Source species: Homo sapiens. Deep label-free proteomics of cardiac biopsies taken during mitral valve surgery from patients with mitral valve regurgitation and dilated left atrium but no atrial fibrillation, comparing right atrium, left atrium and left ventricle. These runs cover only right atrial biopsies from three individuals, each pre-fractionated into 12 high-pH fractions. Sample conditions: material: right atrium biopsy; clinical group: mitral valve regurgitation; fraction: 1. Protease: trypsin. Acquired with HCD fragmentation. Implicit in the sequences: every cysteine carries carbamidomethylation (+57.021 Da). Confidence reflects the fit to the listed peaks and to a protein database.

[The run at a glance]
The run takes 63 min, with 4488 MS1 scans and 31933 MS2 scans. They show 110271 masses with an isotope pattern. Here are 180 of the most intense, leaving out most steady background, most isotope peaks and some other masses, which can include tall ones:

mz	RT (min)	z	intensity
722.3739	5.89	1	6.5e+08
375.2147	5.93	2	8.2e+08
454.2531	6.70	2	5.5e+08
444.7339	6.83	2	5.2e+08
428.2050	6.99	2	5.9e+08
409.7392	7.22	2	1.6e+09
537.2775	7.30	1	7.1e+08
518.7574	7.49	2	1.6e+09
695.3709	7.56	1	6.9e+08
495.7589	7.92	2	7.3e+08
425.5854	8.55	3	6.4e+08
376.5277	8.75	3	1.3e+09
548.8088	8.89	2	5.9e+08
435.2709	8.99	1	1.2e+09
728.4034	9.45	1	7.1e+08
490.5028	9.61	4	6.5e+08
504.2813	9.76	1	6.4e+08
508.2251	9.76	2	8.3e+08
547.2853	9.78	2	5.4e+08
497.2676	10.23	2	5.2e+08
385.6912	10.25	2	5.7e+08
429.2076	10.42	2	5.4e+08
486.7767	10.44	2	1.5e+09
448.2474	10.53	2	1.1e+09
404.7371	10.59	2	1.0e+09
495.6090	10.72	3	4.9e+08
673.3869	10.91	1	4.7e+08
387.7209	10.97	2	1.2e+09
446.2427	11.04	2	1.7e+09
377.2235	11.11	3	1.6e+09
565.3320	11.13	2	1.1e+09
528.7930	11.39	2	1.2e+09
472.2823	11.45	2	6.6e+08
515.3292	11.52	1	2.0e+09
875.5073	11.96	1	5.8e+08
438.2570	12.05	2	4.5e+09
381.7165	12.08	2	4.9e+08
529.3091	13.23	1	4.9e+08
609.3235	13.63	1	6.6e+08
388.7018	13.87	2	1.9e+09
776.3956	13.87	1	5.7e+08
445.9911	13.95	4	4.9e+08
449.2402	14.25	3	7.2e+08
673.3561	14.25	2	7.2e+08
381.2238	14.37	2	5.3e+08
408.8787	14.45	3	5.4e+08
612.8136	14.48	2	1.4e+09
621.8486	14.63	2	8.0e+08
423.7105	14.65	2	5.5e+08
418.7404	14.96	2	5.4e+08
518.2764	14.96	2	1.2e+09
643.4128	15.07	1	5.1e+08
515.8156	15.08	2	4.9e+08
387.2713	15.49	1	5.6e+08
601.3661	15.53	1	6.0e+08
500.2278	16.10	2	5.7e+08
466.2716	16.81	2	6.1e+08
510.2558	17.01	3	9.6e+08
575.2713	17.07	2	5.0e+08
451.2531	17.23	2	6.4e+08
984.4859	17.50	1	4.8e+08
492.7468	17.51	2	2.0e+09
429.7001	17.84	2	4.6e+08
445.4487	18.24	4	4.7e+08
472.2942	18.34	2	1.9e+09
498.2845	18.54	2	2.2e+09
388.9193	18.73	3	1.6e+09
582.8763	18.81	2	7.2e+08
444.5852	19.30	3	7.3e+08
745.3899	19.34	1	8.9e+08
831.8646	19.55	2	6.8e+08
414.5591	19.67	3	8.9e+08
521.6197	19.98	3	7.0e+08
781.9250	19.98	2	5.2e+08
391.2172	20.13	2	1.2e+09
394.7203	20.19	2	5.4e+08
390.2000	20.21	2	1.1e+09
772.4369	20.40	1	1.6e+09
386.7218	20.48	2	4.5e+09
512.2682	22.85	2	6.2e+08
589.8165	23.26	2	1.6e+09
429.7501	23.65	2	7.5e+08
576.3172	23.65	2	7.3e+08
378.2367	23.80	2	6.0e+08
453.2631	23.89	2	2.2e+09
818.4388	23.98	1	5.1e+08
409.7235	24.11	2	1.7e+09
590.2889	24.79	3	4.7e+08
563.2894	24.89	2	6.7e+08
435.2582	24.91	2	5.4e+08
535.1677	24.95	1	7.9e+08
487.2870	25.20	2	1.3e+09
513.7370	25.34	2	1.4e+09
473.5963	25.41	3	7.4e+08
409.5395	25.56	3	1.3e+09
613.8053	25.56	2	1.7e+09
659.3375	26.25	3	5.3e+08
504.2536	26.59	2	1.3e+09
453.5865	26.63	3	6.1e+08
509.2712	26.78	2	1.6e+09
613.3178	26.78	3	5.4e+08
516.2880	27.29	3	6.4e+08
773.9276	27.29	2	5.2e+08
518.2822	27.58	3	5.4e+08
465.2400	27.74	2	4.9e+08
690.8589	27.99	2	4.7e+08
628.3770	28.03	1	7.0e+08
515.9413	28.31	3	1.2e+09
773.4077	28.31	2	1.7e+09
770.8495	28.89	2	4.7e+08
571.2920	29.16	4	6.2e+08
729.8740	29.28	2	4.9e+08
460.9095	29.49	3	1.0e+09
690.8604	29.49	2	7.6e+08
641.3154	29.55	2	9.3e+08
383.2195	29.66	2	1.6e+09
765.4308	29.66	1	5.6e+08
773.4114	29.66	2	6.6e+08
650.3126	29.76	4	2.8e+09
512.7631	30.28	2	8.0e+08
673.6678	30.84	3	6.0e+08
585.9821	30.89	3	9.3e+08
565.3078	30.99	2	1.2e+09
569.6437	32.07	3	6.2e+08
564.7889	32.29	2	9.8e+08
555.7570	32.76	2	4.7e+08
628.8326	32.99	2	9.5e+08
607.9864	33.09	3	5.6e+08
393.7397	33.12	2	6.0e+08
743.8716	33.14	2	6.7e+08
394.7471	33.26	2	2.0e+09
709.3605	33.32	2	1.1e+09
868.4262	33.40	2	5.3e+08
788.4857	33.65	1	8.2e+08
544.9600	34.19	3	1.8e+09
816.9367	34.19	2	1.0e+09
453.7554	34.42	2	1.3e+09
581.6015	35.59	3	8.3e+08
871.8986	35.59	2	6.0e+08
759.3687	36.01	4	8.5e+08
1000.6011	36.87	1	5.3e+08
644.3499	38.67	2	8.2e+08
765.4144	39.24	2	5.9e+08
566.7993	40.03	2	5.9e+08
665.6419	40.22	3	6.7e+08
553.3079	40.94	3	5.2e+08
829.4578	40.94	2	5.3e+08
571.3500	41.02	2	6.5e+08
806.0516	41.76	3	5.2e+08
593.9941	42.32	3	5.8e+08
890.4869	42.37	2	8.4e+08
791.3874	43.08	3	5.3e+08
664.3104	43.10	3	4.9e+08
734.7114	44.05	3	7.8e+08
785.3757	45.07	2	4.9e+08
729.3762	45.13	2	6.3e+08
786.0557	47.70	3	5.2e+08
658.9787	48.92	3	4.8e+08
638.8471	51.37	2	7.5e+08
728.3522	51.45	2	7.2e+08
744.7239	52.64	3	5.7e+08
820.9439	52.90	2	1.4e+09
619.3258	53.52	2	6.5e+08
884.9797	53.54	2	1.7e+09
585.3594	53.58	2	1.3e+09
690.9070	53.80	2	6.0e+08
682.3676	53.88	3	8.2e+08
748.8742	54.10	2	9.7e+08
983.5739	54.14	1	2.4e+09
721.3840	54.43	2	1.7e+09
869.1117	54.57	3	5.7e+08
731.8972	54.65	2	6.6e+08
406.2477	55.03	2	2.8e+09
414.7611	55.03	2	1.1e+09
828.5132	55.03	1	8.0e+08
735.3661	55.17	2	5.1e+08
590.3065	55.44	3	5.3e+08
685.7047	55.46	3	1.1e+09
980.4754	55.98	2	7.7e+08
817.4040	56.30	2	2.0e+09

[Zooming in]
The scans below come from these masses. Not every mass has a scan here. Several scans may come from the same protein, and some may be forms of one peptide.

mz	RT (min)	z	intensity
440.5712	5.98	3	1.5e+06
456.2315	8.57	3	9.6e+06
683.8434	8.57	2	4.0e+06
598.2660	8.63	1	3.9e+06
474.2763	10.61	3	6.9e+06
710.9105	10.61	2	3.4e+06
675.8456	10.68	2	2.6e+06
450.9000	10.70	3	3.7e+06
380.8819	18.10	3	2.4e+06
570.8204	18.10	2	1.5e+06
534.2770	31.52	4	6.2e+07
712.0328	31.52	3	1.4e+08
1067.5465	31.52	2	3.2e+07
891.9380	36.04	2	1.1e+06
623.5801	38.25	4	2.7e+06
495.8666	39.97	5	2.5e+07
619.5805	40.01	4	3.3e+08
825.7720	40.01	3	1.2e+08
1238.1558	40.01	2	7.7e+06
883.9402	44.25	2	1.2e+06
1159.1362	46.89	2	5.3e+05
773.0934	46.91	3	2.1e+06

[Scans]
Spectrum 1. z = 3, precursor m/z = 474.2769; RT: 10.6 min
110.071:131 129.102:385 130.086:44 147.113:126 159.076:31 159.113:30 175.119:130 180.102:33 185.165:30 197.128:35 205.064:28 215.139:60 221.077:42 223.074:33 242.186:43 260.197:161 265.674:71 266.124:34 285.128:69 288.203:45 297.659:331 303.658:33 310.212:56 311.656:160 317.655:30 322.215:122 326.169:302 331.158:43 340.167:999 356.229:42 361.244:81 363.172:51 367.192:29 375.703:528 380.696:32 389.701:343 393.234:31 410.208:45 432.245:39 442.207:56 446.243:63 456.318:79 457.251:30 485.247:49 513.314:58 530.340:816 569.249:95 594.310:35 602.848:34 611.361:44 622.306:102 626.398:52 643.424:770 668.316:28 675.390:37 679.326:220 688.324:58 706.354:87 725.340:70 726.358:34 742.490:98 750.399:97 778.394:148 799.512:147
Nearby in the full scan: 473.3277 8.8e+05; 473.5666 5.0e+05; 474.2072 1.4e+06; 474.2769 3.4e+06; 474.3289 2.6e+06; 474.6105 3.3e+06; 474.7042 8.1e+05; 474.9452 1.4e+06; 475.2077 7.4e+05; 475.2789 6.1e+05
Matched peaks: immonium H = 110.071, y1 = 175.119, internal KL = 242.186, y5++ = 265.674, y2 = 288.203, b5++ = 311.656, y6++ = 322.215, b6-H2O++ = 331.158, b6++ = 340.167, internal LGGK = 356.229, b7-H2O++ = 380.696, b7++ = 389.701, b8++ = 446.243, a4 = 457.251, b4 = 485.247, y5-NH3 = 513.314, y5 = 530.340, a5 = 594.310, y11-NH3++ = 602.848, y11++ = 611.361, b5 = 622.306, y6-NH3 = 626.398, y6 = 643.424, y12++ = 675.390, b6 = 679.326, y7 = 742.490, a7 = 750.399, b7 = 778.394, y8 = 799.512
First choice: AQREHGVLGGKLR
ID confidence: very high, 99%
Protein: Putative hydrolase DDAH2 (DDAH2, O95865)

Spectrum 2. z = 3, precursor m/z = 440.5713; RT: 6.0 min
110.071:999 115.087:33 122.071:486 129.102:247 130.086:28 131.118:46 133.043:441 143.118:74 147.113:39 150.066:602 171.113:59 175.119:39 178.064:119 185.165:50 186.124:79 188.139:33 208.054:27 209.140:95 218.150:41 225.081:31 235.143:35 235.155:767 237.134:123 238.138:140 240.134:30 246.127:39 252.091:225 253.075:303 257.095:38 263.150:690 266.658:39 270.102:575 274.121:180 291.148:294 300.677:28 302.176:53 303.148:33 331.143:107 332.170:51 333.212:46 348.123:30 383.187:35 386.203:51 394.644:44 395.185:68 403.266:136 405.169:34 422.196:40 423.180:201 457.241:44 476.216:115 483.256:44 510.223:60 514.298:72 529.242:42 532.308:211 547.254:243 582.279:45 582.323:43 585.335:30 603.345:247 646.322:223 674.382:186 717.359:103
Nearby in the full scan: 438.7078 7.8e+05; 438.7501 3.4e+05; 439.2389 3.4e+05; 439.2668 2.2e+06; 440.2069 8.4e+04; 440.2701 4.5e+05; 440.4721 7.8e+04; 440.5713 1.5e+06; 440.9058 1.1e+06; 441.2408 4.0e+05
Matched peaks: y1-H2O = 129.102, y1-NH3 = 130.086, y1 = 147.113, y2 = 218.150, y5++ = 266.658, y6++ = 302.176, y4 = 403.266, b4 = 476.216, b5-CH4SO = 483.256, b5-H2O = 529.242, y5 = 532.308, b5 = 547.254, b6-CH4SO = 582.323, y6 = 603.345, b6 = 646.322, y7 = 674.382, b7 = 717.359
First choice: KAM[Oxidation]EAVAAQ[Deamidated]GKAK
ID confidence: very high, 99%
Protein: Phosphoglycerate mutase 2 (PGAM2, P15259) (or a close relative)

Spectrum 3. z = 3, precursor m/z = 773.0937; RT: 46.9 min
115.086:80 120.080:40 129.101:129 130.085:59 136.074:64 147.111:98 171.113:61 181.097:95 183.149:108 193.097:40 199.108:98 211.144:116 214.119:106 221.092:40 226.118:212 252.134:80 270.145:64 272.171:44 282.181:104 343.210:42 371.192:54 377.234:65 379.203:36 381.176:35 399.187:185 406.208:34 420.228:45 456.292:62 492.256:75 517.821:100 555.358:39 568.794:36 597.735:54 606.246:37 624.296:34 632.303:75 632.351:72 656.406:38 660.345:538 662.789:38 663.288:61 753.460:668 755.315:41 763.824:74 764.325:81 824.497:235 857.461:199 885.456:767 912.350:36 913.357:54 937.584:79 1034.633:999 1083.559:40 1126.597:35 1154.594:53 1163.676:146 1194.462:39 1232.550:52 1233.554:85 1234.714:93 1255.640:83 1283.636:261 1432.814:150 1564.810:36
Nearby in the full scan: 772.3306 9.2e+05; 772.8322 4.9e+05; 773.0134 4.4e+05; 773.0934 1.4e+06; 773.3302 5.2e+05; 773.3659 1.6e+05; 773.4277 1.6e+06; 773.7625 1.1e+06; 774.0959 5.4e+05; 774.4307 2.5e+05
Matched peaks: immonium F = 120.080, internal TP-CO = 171.113, internal TP-H2O = 181.097, internal PL-CO = 183.149, internal TP = 199.108, internal PL = 211.144, internal PQ = 226.118, internal TPA-H2O = 252.134, internal TPA = 270.145, y2 = 272.171, internal PLA = 282.181, y3 = 343.210, y7++ = 377.234, b7++ = 379.203, internal PTAE = 399.187, y4 = 456.292, b4 = 492.256, y10++ = 517.821, y5 = 555.358, b11-H2O++ = 568.794, internal PQPTAE = 624.296, a6 = 632.351, y6 = 656.406, b6 = 660.345, y7 = 753.460, y8 = 824.497, a8 = 857.461, b8 = 885.456, y9 = 937.584, y10 = 1034.633, b10 = 1083.559, a11 = 1126.597, b11 = 1154.594, y11 = 1163.676, y12 = 1234.714, a12 = 1255.640, b12 = 1283.636, y14 = 1432.814, b15 = 1564.810
First choice: RFSTPAPQPTAEPLAPTVLAPR
ID confidence: very high, 99%
Protein: Synaptopodin 2-like protein (SYNPO2L, Q9H987)

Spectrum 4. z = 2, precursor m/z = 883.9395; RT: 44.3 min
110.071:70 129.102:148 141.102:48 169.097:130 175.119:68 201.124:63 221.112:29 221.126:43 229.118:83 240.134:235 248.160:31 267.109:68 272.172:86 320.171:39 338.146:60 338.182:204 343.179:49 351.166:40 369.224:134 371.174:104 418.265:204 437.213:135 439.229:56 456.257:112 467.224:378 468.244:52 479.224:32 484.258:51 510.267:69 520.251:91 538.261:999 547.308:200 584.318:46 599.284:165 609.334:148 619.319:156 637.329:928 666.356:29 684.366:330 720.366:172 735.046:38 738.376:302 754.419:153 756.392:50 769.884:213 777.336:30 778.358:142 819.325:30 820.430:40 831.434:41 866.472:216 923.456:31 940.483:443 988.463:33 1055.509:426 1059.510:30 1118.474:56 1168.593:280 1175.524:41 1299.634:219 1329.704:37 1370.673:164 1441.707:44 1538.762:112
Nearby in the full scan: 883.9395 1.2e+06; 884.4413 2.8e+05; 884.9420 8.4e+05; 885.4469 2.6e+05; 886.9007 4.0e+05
Matched peaks: y1 = 175.119, a2 = 201.124, b2 = 229.118, internal PAA = 240.134, y2 = 272.172, y3 = 369.224, internal PAAM = 371.174, y4-NH3 = 439.229, y4 = 456.257, b5 = 468.244, internal PAAML = 484.258, y5 = 584.318, b6 = 599.284, y7 = 754.419, y15++ = 769.884, y9-NH3 = 923.456, y9 = 940.483, y10 = 1055.509, y11 = 1168.593, y12 = 1299.634, y13 = 1370.673, y14 = 1441.707, y15 = 1538.762
First choice: VEPAAMLN[Deamidated]GEGLQSPPR
ID confidence: very high, 99%
Protein: Synaptopodin 2-like protein (SYNPO2L, Q9H987)

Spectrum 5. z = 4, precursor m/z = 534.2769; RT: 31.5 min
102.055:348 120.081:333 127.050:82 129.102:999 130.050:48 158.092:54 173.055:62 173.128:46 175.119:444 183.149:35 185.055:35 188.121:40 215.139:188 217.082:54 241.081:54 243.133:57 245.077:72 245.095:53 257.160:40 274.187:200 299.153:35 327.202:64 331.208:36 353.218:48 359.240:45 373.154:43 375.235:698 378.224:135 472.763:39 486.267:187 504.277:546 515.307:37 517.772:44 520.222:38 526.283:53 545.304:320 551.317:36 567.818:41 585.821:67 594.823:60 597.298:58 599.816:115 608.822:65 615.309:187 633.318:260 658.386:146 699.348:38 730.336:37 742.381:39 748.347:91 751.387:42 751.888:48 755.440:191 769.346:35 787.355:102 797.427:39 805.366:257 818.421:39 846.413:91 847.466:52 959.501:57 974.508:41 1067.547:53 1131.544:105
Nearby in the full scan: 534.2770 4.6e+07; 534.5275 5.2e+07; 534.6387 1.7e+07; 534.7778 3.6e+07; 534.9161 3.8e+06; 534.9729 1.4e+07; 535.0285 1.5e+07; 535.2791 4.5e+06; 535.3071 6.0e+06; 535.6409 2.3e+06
Matched peaks: a1 = 102.055, immonium F = 120.081, y1-NH3 = 158.092, internal GD = 173.055, y1 = 175.119, y3++ = 188.121, a2 = 215.139, internal DE-CO = 217.082, b2 = 243.133, internal DE = 245.077, internal PM[Oxidation] = 245.095, y2-NH3 = 257.160, y2 = 274.187, internal KPT = 327.202, b3-H2O = 353.218, internal PM[Oxidation]Q = 373.154, y3 = 375.235, y4-H2O = 486.267, y4 = 504.277, internal PM[Oxidation]QF = 520.222, b9-H2O++ = 526.283, b5-H2O = 551.317, y10++ = 597.298, b10-H2O++ = 599.816, b10++ = 608.822, y5-H2O = 615.309, y5 = 633.318, internal PTKPM[Oxidation]Q = 699.348, y6-H2O = 730.336, b13-H2O++ = 742.381, y6 = 748.347, b13++ = 751.387, b13++ M+1 = 751.888, y7-H2O = 787.355, y7 = 805.366, parent++ = 1067.547
First choice: ELKPTKPM[Oxidation]QFLGDEETVR
ID confidence: very high, 99%
Protein: Phosphoglycerate mutase 2 (PGAM2, P15259)
Probable co-eluting peptide: FKKLENSPLGEALR (3+), giving y3 = 359.240, y5 = 545.304, y6 = 658.386, y7 = 755.440, b7 = 847.466

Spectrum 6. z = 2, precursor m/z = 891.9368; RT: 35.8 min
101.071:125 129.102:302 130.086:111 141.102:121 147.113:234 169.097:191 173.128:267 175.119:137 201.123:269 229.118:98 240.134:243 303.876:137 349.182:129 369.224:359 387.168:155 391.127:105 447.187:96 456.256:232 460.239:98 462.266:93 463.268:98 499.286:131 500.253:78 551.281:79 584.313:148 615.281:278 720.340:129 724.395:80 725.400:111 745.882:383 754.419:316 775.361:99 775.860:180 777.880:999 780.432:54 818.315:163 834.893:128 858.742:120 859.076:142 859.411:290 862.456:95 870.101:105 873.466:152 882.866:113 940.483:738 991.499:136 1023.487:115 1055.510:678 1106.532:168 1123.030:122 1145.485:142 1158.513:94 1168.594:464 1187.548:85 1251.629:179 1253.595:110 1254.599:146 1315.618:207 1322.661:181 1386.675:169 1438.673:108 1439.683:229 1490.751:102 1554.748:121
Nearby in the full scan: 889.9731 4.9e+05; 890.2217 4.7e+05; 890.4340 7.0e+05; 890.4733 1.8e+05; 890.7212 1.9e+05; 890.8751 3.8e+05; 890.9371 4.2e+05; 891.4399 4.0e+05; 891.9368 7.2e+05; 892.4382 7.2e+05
Against scan 4, this peptide measures about 15.99 Da heavier. Shared peaks include scan 4's y1, y3, y4, y5, y7, y9, y10 and y11. Shifted by that mass, divided by the ion's charge: that scan's b6 to 615.281, y12 to 1315.618, y13 to 1386.675, y15 to 1554.748, y15++ to 777.880.
Matched peaks: immonium Q = 101.071, internal PA-CO = 141.102, internal PA = 169.097, y1 = 175.119, a2 = 201.123, b2 = 229.118, internal PAA = 240.134, y3 = 369.224, internal PAAM[Oxidation] = 387.168, internal AM[Oxidation]LN[Deamidated] = 447.187, y4 = 456.256, internal PAAM[Oxidation]L = 500.253, b6-CH4SO = 551.281, y5 = 584.313, b6 = 615.281, y15-CH4SO++ = 745.882, y7 = 754.419, y15++ = 777.880, y9 = 940.483, y10 = 1055.510, y11 = 1168.594, y12-CH4SO = 1251.629, y12 = 1315.618, y13-CH4SO = 1322.661, y13 = 1386.675, y14-H2O = 1439.683, y15-CH4SO = 1490.751, y15 = 1554.748
First choice: VEPAAM[Oxidation]LN[Deamidated]GEGLQSPPR
ID confidence: very high, 99%
Protein: Synaptopodin 2-like protein (SYNPO2L, Q9H987)

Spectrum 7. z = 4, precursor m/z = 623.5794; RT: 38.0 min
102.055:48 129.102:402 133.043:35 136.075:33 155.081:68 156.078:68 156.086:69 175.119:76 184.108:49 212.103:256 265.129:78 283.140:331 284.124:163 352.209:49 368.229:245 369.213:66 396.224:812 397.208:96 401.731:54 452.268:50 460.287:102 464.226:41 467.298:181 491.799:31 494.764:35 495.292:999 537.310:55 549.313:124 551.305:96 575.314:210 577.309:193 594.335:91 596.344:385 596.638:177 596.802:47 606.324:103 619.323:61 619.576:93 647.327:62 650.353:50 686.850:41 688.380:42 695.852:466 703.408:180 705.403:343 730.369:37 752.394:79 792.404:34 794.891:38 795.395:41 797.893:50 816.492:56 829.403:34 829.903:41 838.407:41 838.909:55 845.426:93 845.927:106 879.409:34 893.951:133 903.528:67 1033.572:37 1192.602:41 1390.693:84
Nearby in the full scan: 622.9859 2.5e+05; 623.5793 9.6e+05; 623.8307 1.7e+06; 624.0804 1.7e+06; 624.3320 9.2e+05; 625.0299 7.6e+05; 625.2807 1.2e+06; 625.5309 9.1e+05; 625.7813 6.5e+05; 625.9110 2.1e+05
Matched peaks: nothing assigned
First choice: unknown

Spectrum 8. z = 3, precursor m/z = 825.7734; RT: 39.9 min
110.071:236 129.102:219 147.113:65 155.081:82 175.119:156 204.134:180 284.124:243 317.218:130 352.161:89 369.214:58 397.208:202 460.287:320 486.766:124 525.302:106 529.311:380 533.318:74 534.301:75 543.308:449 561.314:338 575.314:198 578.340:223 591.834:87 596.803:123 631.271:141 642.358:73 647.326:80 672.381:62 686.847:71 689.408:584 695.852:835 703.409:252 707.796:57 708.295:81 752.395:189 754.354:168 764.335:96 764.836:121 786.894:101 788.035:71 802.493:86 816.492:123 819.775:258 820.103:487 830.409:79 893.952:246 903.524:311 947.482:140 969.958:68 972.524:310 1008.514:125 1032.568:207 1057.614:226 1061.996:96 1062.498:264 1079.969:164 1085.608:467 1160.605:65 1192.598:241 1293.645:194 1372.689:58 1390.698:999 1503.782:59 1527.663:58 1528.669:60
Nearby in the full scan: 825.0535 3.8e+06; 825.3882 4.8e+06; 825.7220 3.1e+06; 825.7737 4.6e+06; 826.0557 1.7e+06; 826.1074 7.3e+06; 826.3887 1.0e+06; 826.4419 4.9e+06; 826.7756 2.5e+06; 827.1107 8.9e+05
Matched peaks: internal PG = 155.081, y1 = 175.119, internal PGE = 284.124, internal PGEL = 397.208, y4 = 460.287, b9++ = 486.766, a5 = 533.318, b10-H2O++ = 534.301, b10++ = 543.308, b5 = 561.314, y5 = 575.314, b11++ = 591.834, y10++ = 596.803, b12++ = 642.358, y11++ = 647.326, b6-NH3 = 672.381, y12-H2O++ = 686.847, b6 = 689.408, y12++ = 695.852, y6 = 703.409, y13++ = 752.395, b14++ = 786.894, y7 = 816.492, parent-H2O+++ = 819.775, parent-NH3+++ = 820.103, b15++ = 830.409, y16++ = 893.952, y8 = 903.524, b9 = 972.524, b18++ = 1008.514, y9 = 1032.568, a10 = 1057.614, b10 = 1085.608, y10 = 1192.598, y11 = 1293.645, y12-H2O = 1372.689, y12 = 1390.698, y13 = 1503.782
First choice: RYAGLKPGELPTCESLKDTIAR
ID confidence: very high, 99%
Protein: Phosphoglycerate mutase 2 (PGAM2, P15259)

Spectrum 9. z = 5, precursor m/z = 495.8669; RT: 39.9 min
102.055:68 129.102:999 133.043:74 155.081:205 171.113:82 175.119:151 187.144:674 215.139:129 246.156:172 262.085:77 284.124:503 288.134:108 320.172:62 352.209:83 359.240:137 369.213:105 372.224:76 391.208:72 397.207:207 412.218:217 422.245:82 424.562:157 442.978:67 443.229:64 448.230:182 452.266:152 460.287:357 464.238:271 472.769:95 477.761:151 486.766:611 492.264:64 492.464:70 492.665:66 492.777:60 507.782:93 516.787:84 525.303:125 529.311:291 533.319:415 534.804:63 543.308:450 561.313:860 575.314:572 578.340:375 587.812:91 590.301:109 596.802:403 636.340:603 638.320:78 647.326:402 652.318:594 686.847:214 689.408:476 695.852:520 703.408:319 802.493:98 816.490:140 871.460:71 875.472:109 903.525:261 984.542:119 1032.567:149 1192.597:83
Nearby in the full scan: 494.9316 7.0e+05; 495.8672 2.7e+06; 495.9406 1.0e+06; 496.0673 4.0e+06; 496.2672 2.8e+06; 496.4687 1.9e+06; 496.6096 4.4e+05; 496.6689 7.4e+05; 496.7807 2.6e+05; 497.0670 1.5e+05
The same neutral mass as scan 8, in a different charge state and at about the same time. Recurring here: that scan's y6, y7, y8, y9, y10, y10++, y11++ and y12++.
Matched peaks: immonium E = 102.055, immonium C(cam) = 133.043, internal PG = 155.081, internal GL = 171.113, y1 = 175.119, internal TI-CO = 187.144, internal TI = 215.139, y2 = 246.156, internal TC = 262.085, internal PGE = 284.124, b2 = 320.172, y6++ = 352.209, y3 = 359.240, b3 = 391.208, internal PGEL = 397.207, internal KPGE = 412.218, b8++ = 422.245, b4 = 448.230, y8++ = 452.266, y4 = 460.287, y12+++ = 464.238, b9-H2O++ = 477.761, b9++ = 486.766, parent-H2O^5 = 492.264, parent-NH3^5 = 492.464, parent-NH3^5 M+1 = 492.665, y9-H2O++ = 507.782, y9++ = 516.787, a5 = 533.319, b10++ = 543.308, b5 = 561.313, y5 = 575.314, y10++ = 596.802, y11-H2O++ = 638.320, y11++ = 647.326, y12-H2O++ = 686.847, b6 = 689.408, y12++ = 695.852, y6 = 703.408, y7 = 816.490, y8 = 903.525, y9 = 1032.567, y10 = 1192.597
First choice: RYAGLKPGELPTCESLKDTIAR
ID confidence: very high, 99%
Protein: Phosphoglycerate mutase 2 (PGAM2, P15259)

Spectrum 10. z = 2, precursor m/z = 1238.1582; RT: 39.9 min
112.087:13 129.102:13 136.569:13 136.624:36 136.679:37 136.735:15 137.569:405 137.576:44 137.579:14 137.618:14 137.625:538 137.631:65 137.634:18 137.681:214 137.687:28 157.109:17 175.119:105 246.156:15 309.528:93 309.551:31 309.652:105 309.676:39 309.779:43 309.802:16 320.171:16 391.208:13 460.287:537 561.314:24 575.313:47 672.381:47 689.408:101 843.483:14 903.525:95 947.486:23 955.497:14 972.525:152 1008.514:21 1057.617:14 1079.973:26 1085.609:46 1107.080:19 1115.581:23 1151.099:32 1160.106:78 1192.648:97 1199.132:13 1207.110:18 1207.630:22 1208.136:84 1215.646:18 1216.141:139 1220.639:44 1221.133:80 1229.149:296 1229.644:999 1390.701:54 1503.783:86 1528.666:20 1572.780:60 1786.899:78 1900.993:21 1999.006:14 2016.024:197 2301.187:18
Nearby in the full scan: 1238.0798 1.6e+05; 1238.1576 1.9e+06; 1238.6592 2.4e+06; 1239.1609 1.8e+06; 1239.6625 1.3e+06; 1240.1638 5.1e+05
Same neutral mass as scan 8, at another charge and at about the same time. The peaks in common include that scan's b10, b18++, y1, y4, y5, y8, y12 and y13.
Matched peaks: immonium R-NH3 = 112.087, y1-H2O = 157.109, y1 = 175.119, y2 = 246.156, b2 = 320.171, b3 = 391.208, y4 = 460.287, b5 = 561.314, y5 = 575.313, b6-NH3 = 672.381, b6 = 689.408, b8 = 843.483, y8 = 903.525, b9-NH3 = 955.497, b9 = 972.525, b18++ = 1008.514, a10 = 1057.617, b10 = 1085.609, b20++ = 1115.581, b21++ = 1151.099, y21++ = 1160.106, parent-H2O++ = 1229.149, parent-NH3++ = 1229.644, y12 = 1390.701, y13 = 1503.783, b14 = 1572.780, y16 = 1786.899, b17 = 1900.993, b18-NH3 = 1999.006, b18 = 2016.024, b21 = 2301.187
First choice: RYAGLKPGELPTCESLKDTIAR
ID confidence: very high, 99%
Protein: Phosphoglycerate mutase 2 (PGAM2, P15259)

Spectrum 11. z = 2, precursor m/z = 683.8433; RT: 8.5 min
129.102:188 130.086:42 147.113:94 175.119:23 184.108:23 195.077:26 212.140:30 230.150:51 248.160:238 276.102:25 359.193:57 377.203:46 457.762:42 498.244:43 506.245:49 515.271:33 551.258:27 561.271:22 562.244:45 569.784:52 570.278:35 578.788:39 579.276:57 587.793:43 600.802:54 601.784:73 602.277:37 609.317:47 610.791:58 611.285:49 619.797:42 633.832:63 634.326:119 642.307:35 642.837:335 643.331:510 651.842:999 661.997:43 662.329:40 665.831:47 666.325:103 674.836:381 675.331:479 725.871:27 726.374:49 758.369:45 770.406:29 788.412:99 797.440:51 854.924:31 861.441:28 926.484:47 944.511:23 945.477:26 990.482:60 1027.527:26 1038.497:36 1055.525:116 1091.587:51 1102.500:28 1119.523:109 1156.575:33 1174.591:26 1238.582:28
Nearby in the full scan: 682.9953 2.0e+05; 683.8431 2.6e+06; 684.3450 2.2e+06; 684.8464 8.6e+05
Matched peaks: y1-H2O = 129.102, y1-NH3 = 130.086, y1 = 147.113, y2-H2O = 230.150, y2 = 248.160, b2 = 276.102, y3-H2O = 359.193, y3 = 377.203, y4 = 506.245, b4-CH4SO = 515.271, b9-H2O++ = 551.258, b4-NH3 = 562.244, b4 = 579.276, b10-H2O++ = 601.784, b10-NH3++ = 602.277, b10++ = 610.791, internal PGKEET = 642.307, parent-CH4SO++ = 651.842, parent-H2O++ = 674.836, parent-NH3++ = 675.331, y7-H2O = 770.406, y7 = 788.412, b7-CH4SO = 797.440, b7 = 861.441, b8-CH4SO = 926.484, y8 = 944.511, b8 = 990.482, b9-CH4SO = 1055.525, y9 = 1091.587, b9-NH3 = 1102.500, b9 = 1119.523, b10-CH4SO = 1156.575
First choice: QM[Oxidation]FRPGKEETK
ID confidence: very high, 99%
Protein: Synaptopodin 2-like protein (SYNPO2L, Q9H987)

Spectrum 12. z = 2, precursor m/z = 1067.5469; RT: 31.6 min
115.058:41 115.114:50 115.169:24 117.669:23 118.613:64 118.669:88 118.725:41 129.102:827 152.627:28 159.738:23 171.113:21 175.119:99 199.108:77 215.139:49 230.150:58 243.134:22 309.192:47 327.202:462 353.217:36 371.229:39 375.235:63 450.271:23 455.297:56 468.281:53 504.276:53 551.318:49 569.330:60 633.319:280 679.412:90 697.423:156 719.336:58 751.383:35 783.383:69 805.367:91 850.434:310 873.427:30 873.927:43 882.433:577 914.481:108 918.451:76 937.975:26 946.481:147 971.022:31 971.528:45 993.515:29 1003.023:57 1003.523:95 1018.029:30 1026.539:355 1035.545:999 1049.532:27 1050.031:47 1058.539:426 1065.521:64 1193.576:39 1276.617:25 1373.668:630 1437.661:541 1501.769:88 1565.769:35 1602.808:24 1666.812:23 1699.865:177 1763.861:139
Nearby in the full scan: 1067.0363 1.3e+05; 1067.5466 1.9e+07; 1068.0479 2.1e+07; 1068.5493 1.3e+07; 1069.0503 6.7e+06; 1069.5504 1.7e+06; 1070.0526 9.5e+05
The same neutral mass as scan 5, at another charge and at about the same time. Recurring here: scan 5's b2, b13++, y1, y3, y4, y5 and y7.
Matched peaks: internal LG = 171.113, y1 = 175.119, internal PT = 199.108, a2 = 215.139, internal TK = 230.150, b2 = 243.134, internal KPT-H2O = 309.192, internal KPT = 327.202, b3-H2O = 353.217, b3 = 371.229, y3 = 375.235, b4-H2O = 450.271, internal KPTK = 455.297, b4 = 468.281, y4 = 504.276, b5-H2O = 551.318, b5 = 569.330, y5 = 633.319, b6-H2O = 679.412, b6 = 697.423, y12++ = 719.336, b13++ = 751.383, y13++ = 783.383, y7 = 805.367, y15-CH4SO++ = 850.434, y15-H2O++ = 873.427, y15-NH3++ = 873.927, y15++ = 882.433, y16-CH4SO++ = 914.481, y8 = 918.451, y16-NH3++ = 937.975, y16++ = 946.481, y17-CH4SO++ = 971.022, y17-CH4SO++ M+1 = 971.528, y17++ = 1003.023, y17++ M+1 = 1003.523, parent-CH4SO++ = 1035.545, parent-H2O++ = 1058.539, y9 = 1065.521, y10 = 1193.576, y11-CH4SO = 1276.617, y12-CH4SO = 1373.668, y12 = 1437.661, b13 = 1501.769, y13 = 1565.769, y14-CH4SO = 1602.808, y14 = 1666.812, y15-CH4SO = 1699.865, y15 = 1763.861
First choice: ELKPTKPM[Oxidation]QFLGDEETVR
ID confidence: very high, 99%
Protein: Phosphoglycerate mutase 2 (PGAM2, P15259)

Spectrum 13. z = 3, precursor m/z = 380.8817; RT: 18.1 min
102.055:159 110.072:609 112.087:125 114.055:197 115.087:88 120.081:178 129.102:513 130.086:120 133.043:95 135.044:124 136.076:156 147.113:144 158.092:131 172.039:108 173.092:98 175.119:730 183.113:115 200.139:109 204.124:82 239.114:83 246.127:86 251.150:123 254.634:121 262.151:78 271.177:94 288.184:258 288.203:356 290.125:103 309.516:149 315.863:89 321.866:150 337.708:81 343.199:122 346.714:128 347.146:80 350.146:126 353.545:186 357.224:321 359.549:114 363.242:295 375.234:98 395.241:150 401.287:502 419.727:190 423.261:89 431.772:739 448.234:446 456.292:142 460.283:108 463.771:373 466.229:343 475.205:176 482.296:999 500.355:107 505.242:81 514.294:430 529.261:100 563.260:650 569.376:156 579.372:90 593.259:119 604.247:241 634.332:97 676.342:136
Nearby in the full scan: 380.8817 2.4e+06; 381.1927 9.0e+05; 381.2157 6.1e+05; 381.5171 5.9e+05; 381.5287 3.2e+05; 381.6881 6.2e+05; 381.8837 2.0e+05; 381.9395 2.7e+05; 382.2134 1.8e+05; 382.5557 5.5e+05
Matched peaks: immonium H = 110.072, immonium R-NH3 = 112.087, b1 = 114.055, y1-NH3 = 158.092, y1 = 175.119, b4++ = 254.634, y7+++ = 309.516, y8+++ = 343.199, y3-CH4SO = 357.224, parent-CH4SO+++ = 359.549, y6-CH4SO++ = 363.242, y6++ = 395.241, y7-CH4SO++ = 431.772, y4-CH4SO = 456.292, y7++ = 463.771, y8-CH4SO++ = 482.296, y8++ = 514.294, y5-CH4SO = 569.376
First choice: [Acetyl]-ATHRLVM[Oxidation]VR
ID confidence: very high, 99%
Protein: Phosphoglycerate mutase 2 (PGAM2, P15259)

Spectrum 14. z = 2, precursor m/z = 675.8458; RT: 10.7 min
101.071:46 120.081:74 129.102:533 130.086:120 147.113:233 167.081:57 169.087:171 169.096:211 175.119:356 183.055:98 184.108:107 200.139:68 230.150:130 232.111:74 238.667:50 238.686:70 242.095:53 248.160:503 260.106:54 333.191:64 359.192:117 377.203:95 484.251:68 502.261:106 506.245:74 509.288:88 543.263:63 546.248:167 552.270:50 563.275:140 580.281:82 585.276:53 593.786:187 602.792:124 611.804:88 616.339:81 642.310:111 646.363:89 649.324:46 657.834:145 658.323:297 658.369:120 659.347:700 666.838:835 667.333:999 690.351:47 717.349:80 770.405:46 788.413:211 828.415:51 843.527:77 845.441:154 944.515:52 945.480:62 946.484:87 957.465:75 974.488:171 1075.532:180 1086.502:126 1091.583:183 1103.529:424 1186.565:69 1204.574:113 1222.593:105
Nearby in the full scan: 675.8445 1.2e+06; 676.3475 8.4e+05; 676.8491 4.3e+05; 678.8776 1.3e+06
Against scan 11, the neutral mass is about 15.99 Da lighter. Recurring here: that scan's y1, y2, y3, y4, y7, y8 and y9. Shifted by that mass: that scan's b2 to 260.106, b4 to 563.275, b7 to 845.441, b8 to 974.488, b9 to 1103.529.
Matched peaks: a1 = 101.071, immonium F = 120.081, y1-H2O = 129.102, y1-NH3 = 130.086, y1 = 147.113, y2-H2O = 230.150, a2 = 232.111, b2-H2O = 242.095, y2 = 248.160, b2 = 260.106, y3-H2O = 359.192, y3 = 377.203, y4 = 506.245, b9-H2O++ = 543.263, b4-NH3 = 546.248, b9++ = 552.270, b4 = 563.275, b10-H2O++ = 593.786, b10++ = 602.792, internal PGKEET = 642.310, parent-H2O++ = 666.838, parent-NH3++ = 667.333, b6 = 717.349, y7-H2O = 770.405, y7 = 788.413, b7-NH3 = 828.415, b7 = 845.441, y8 = 944.515, b8-NH3 = 957.465, b8 = 974.488, a9 = 1075.532, b9-NH3 = 1086.502, y9 = 1091.583, b9 = 1103.529, b10-H2O = 1186.565, b10 = 1204.574
First choice: QMFRPGKEETK
ID confidence: very high, 99%
Protein: Synaptopodin 2-like protein (SYNPO2L, Q9H987)

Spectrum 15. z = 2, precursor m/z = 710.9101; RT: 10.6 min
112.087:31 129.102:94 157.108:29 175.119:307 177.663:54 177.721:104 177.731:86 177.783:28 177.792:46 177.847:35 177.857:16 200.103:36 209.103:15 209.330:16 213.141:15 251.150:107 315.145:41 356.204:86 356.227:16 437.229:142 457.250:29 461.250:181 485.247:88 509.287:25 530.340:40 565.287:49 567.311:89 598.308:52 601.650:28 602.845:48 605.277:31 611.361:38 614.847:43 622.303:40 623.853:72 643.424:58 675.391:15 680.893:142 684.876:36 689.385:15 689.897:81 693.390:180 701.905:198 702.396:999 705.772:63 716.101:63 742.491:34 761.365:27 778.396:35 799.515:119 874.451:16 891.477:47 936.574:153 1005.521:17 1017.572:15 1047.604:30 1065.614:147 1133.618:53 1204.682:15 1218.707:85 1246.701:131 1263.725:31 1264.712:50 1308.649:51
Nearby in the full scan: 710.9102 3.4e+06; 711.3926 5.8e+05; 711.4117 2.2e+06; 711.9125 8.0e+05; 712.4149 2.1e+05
The same neutral mass as scan 1, in a different charge state and at about the same time. The peaks in common include that scan's b7, y1, y5, y6, y7, y8, y11++ and y12++.
Matched peaks: immonium R-NH3 = 112.087, y1-H2O = 157.108, y1 = 175.119, b2 = 200.103, b3 = 356.204, internal LGGK = 356.227, a4 = 457.250, b4 = 485.247, y5 = 530.340, b11++ = 567.311, y11-NH3++ = 602.845, b5-NH3 = 605.277, y11++ = 611.361, b12-H2O++ = 614.847, b5 = 622.303, b12++ = 623.853, y6 = 643.424, y12++ = 675.391, parent-H2O++ = 701.905, parent-NH3++ = 702.396, y7 = 742.491, b7-NH3 = 761.365, b7 = 778.396, y8 = 799.515, b8-NH3 = 874.451, b8 = 891.477, y9 = 936.574, b10 = 1005.521, y10-H2O = 1047.604, y10 = 1065.614, b11 = 1133.618, y11-NH3 = 1204.682, a12 = 1218.707, b12 = 1246.701
First choice: AQREHGVLGGKLR
ID confidence: very high, 99%
Protein: Putative hydrolase DDAH2 (DDAH2, O95865)

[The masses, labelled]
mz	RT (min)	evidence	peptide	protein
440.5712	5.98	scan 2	KAM[Oxidation]EAVAAQ[Deamidated]GKAK	PGAM2 (or a close relative)
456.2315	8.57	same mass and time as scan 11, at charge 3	QM[Oxidation]FRPGKEETK	SYNPO2L
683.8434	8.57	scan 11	QM[Oxidation]FRPGKEETK	SYNPO2L
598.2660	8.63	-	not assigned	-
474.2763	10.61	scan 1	AQREHGVLGGKLR	DDAH2
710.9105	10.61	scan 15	AQREHGVLGGKLR	DDAH2
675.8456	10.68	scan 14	QMFRPGKEETK	SYNPO2L
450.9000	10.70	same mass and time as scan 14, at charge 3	QMFRPGKEETK	SYNPO2L
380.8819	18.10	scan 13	[Acetyl]-ATHRLVM[Oxidation]VR	PGAM2
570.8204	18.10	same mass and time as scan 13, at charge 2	[Acetyl]-ATHRLVM[Oxidation]VR	PGAM2
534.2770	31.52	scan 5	ELKPTKPM[Oxidation]QFLGDEETVR	PGAM2
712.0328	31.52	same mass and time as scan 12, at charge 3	ELKPTKPM[Oxidation]QFLGDEETVR	PGAM2
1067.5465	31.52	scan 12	ELKPTKPM[Oxidation]QFLGDEETVR	PGAM2
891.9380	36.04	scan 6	VEPAAM[Oxidation]LN[Deamidated]GEGLQSPPR	SYNPO2L
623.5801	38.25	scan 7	not assigned	-
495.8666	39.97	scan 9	RYAGLKPGELPTCESLKDTIAR	PGAM2
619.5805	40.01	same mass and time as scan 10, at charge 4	RYAGLKPGELPTCESLKDTIAR	PGAM2
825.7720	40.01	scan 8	RYAGLKPGELPTCESLKDTIAR	PGAM2
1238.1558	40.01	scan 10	RYAGLKPGELPTCESLKDTIAR	PGAM2
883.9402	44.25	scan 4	VEPAAMLN[Deamidated]GEGLQSPPR	SYNPO2L
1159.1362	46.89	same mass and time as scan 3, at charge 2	RFSTPAPQPTAEPLAPTVLAPR	SYNPO2L
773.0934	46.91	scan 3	RFSTPAPQPTAEPLAPTVLAPR	SYNPO2L

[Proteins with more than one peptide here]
- Scans 2, 5, 8, 9, 10, 12 and 13: 4 peptides of Phosphoglycerate mutase 2 (PGAM2, P15259). These scans cover residues 2-10, 141-162 and 223-253 of its 253 residues. 1 of the peptides could also come from a close relative.
- Scans 3, 4, 6, 11 and 14: 3 peptides of Synaptopodin 2-like protein (SYNPO2L, Q9H987). These scans cover residues 408-424, 635-645 and 889-910 of its 977 residues.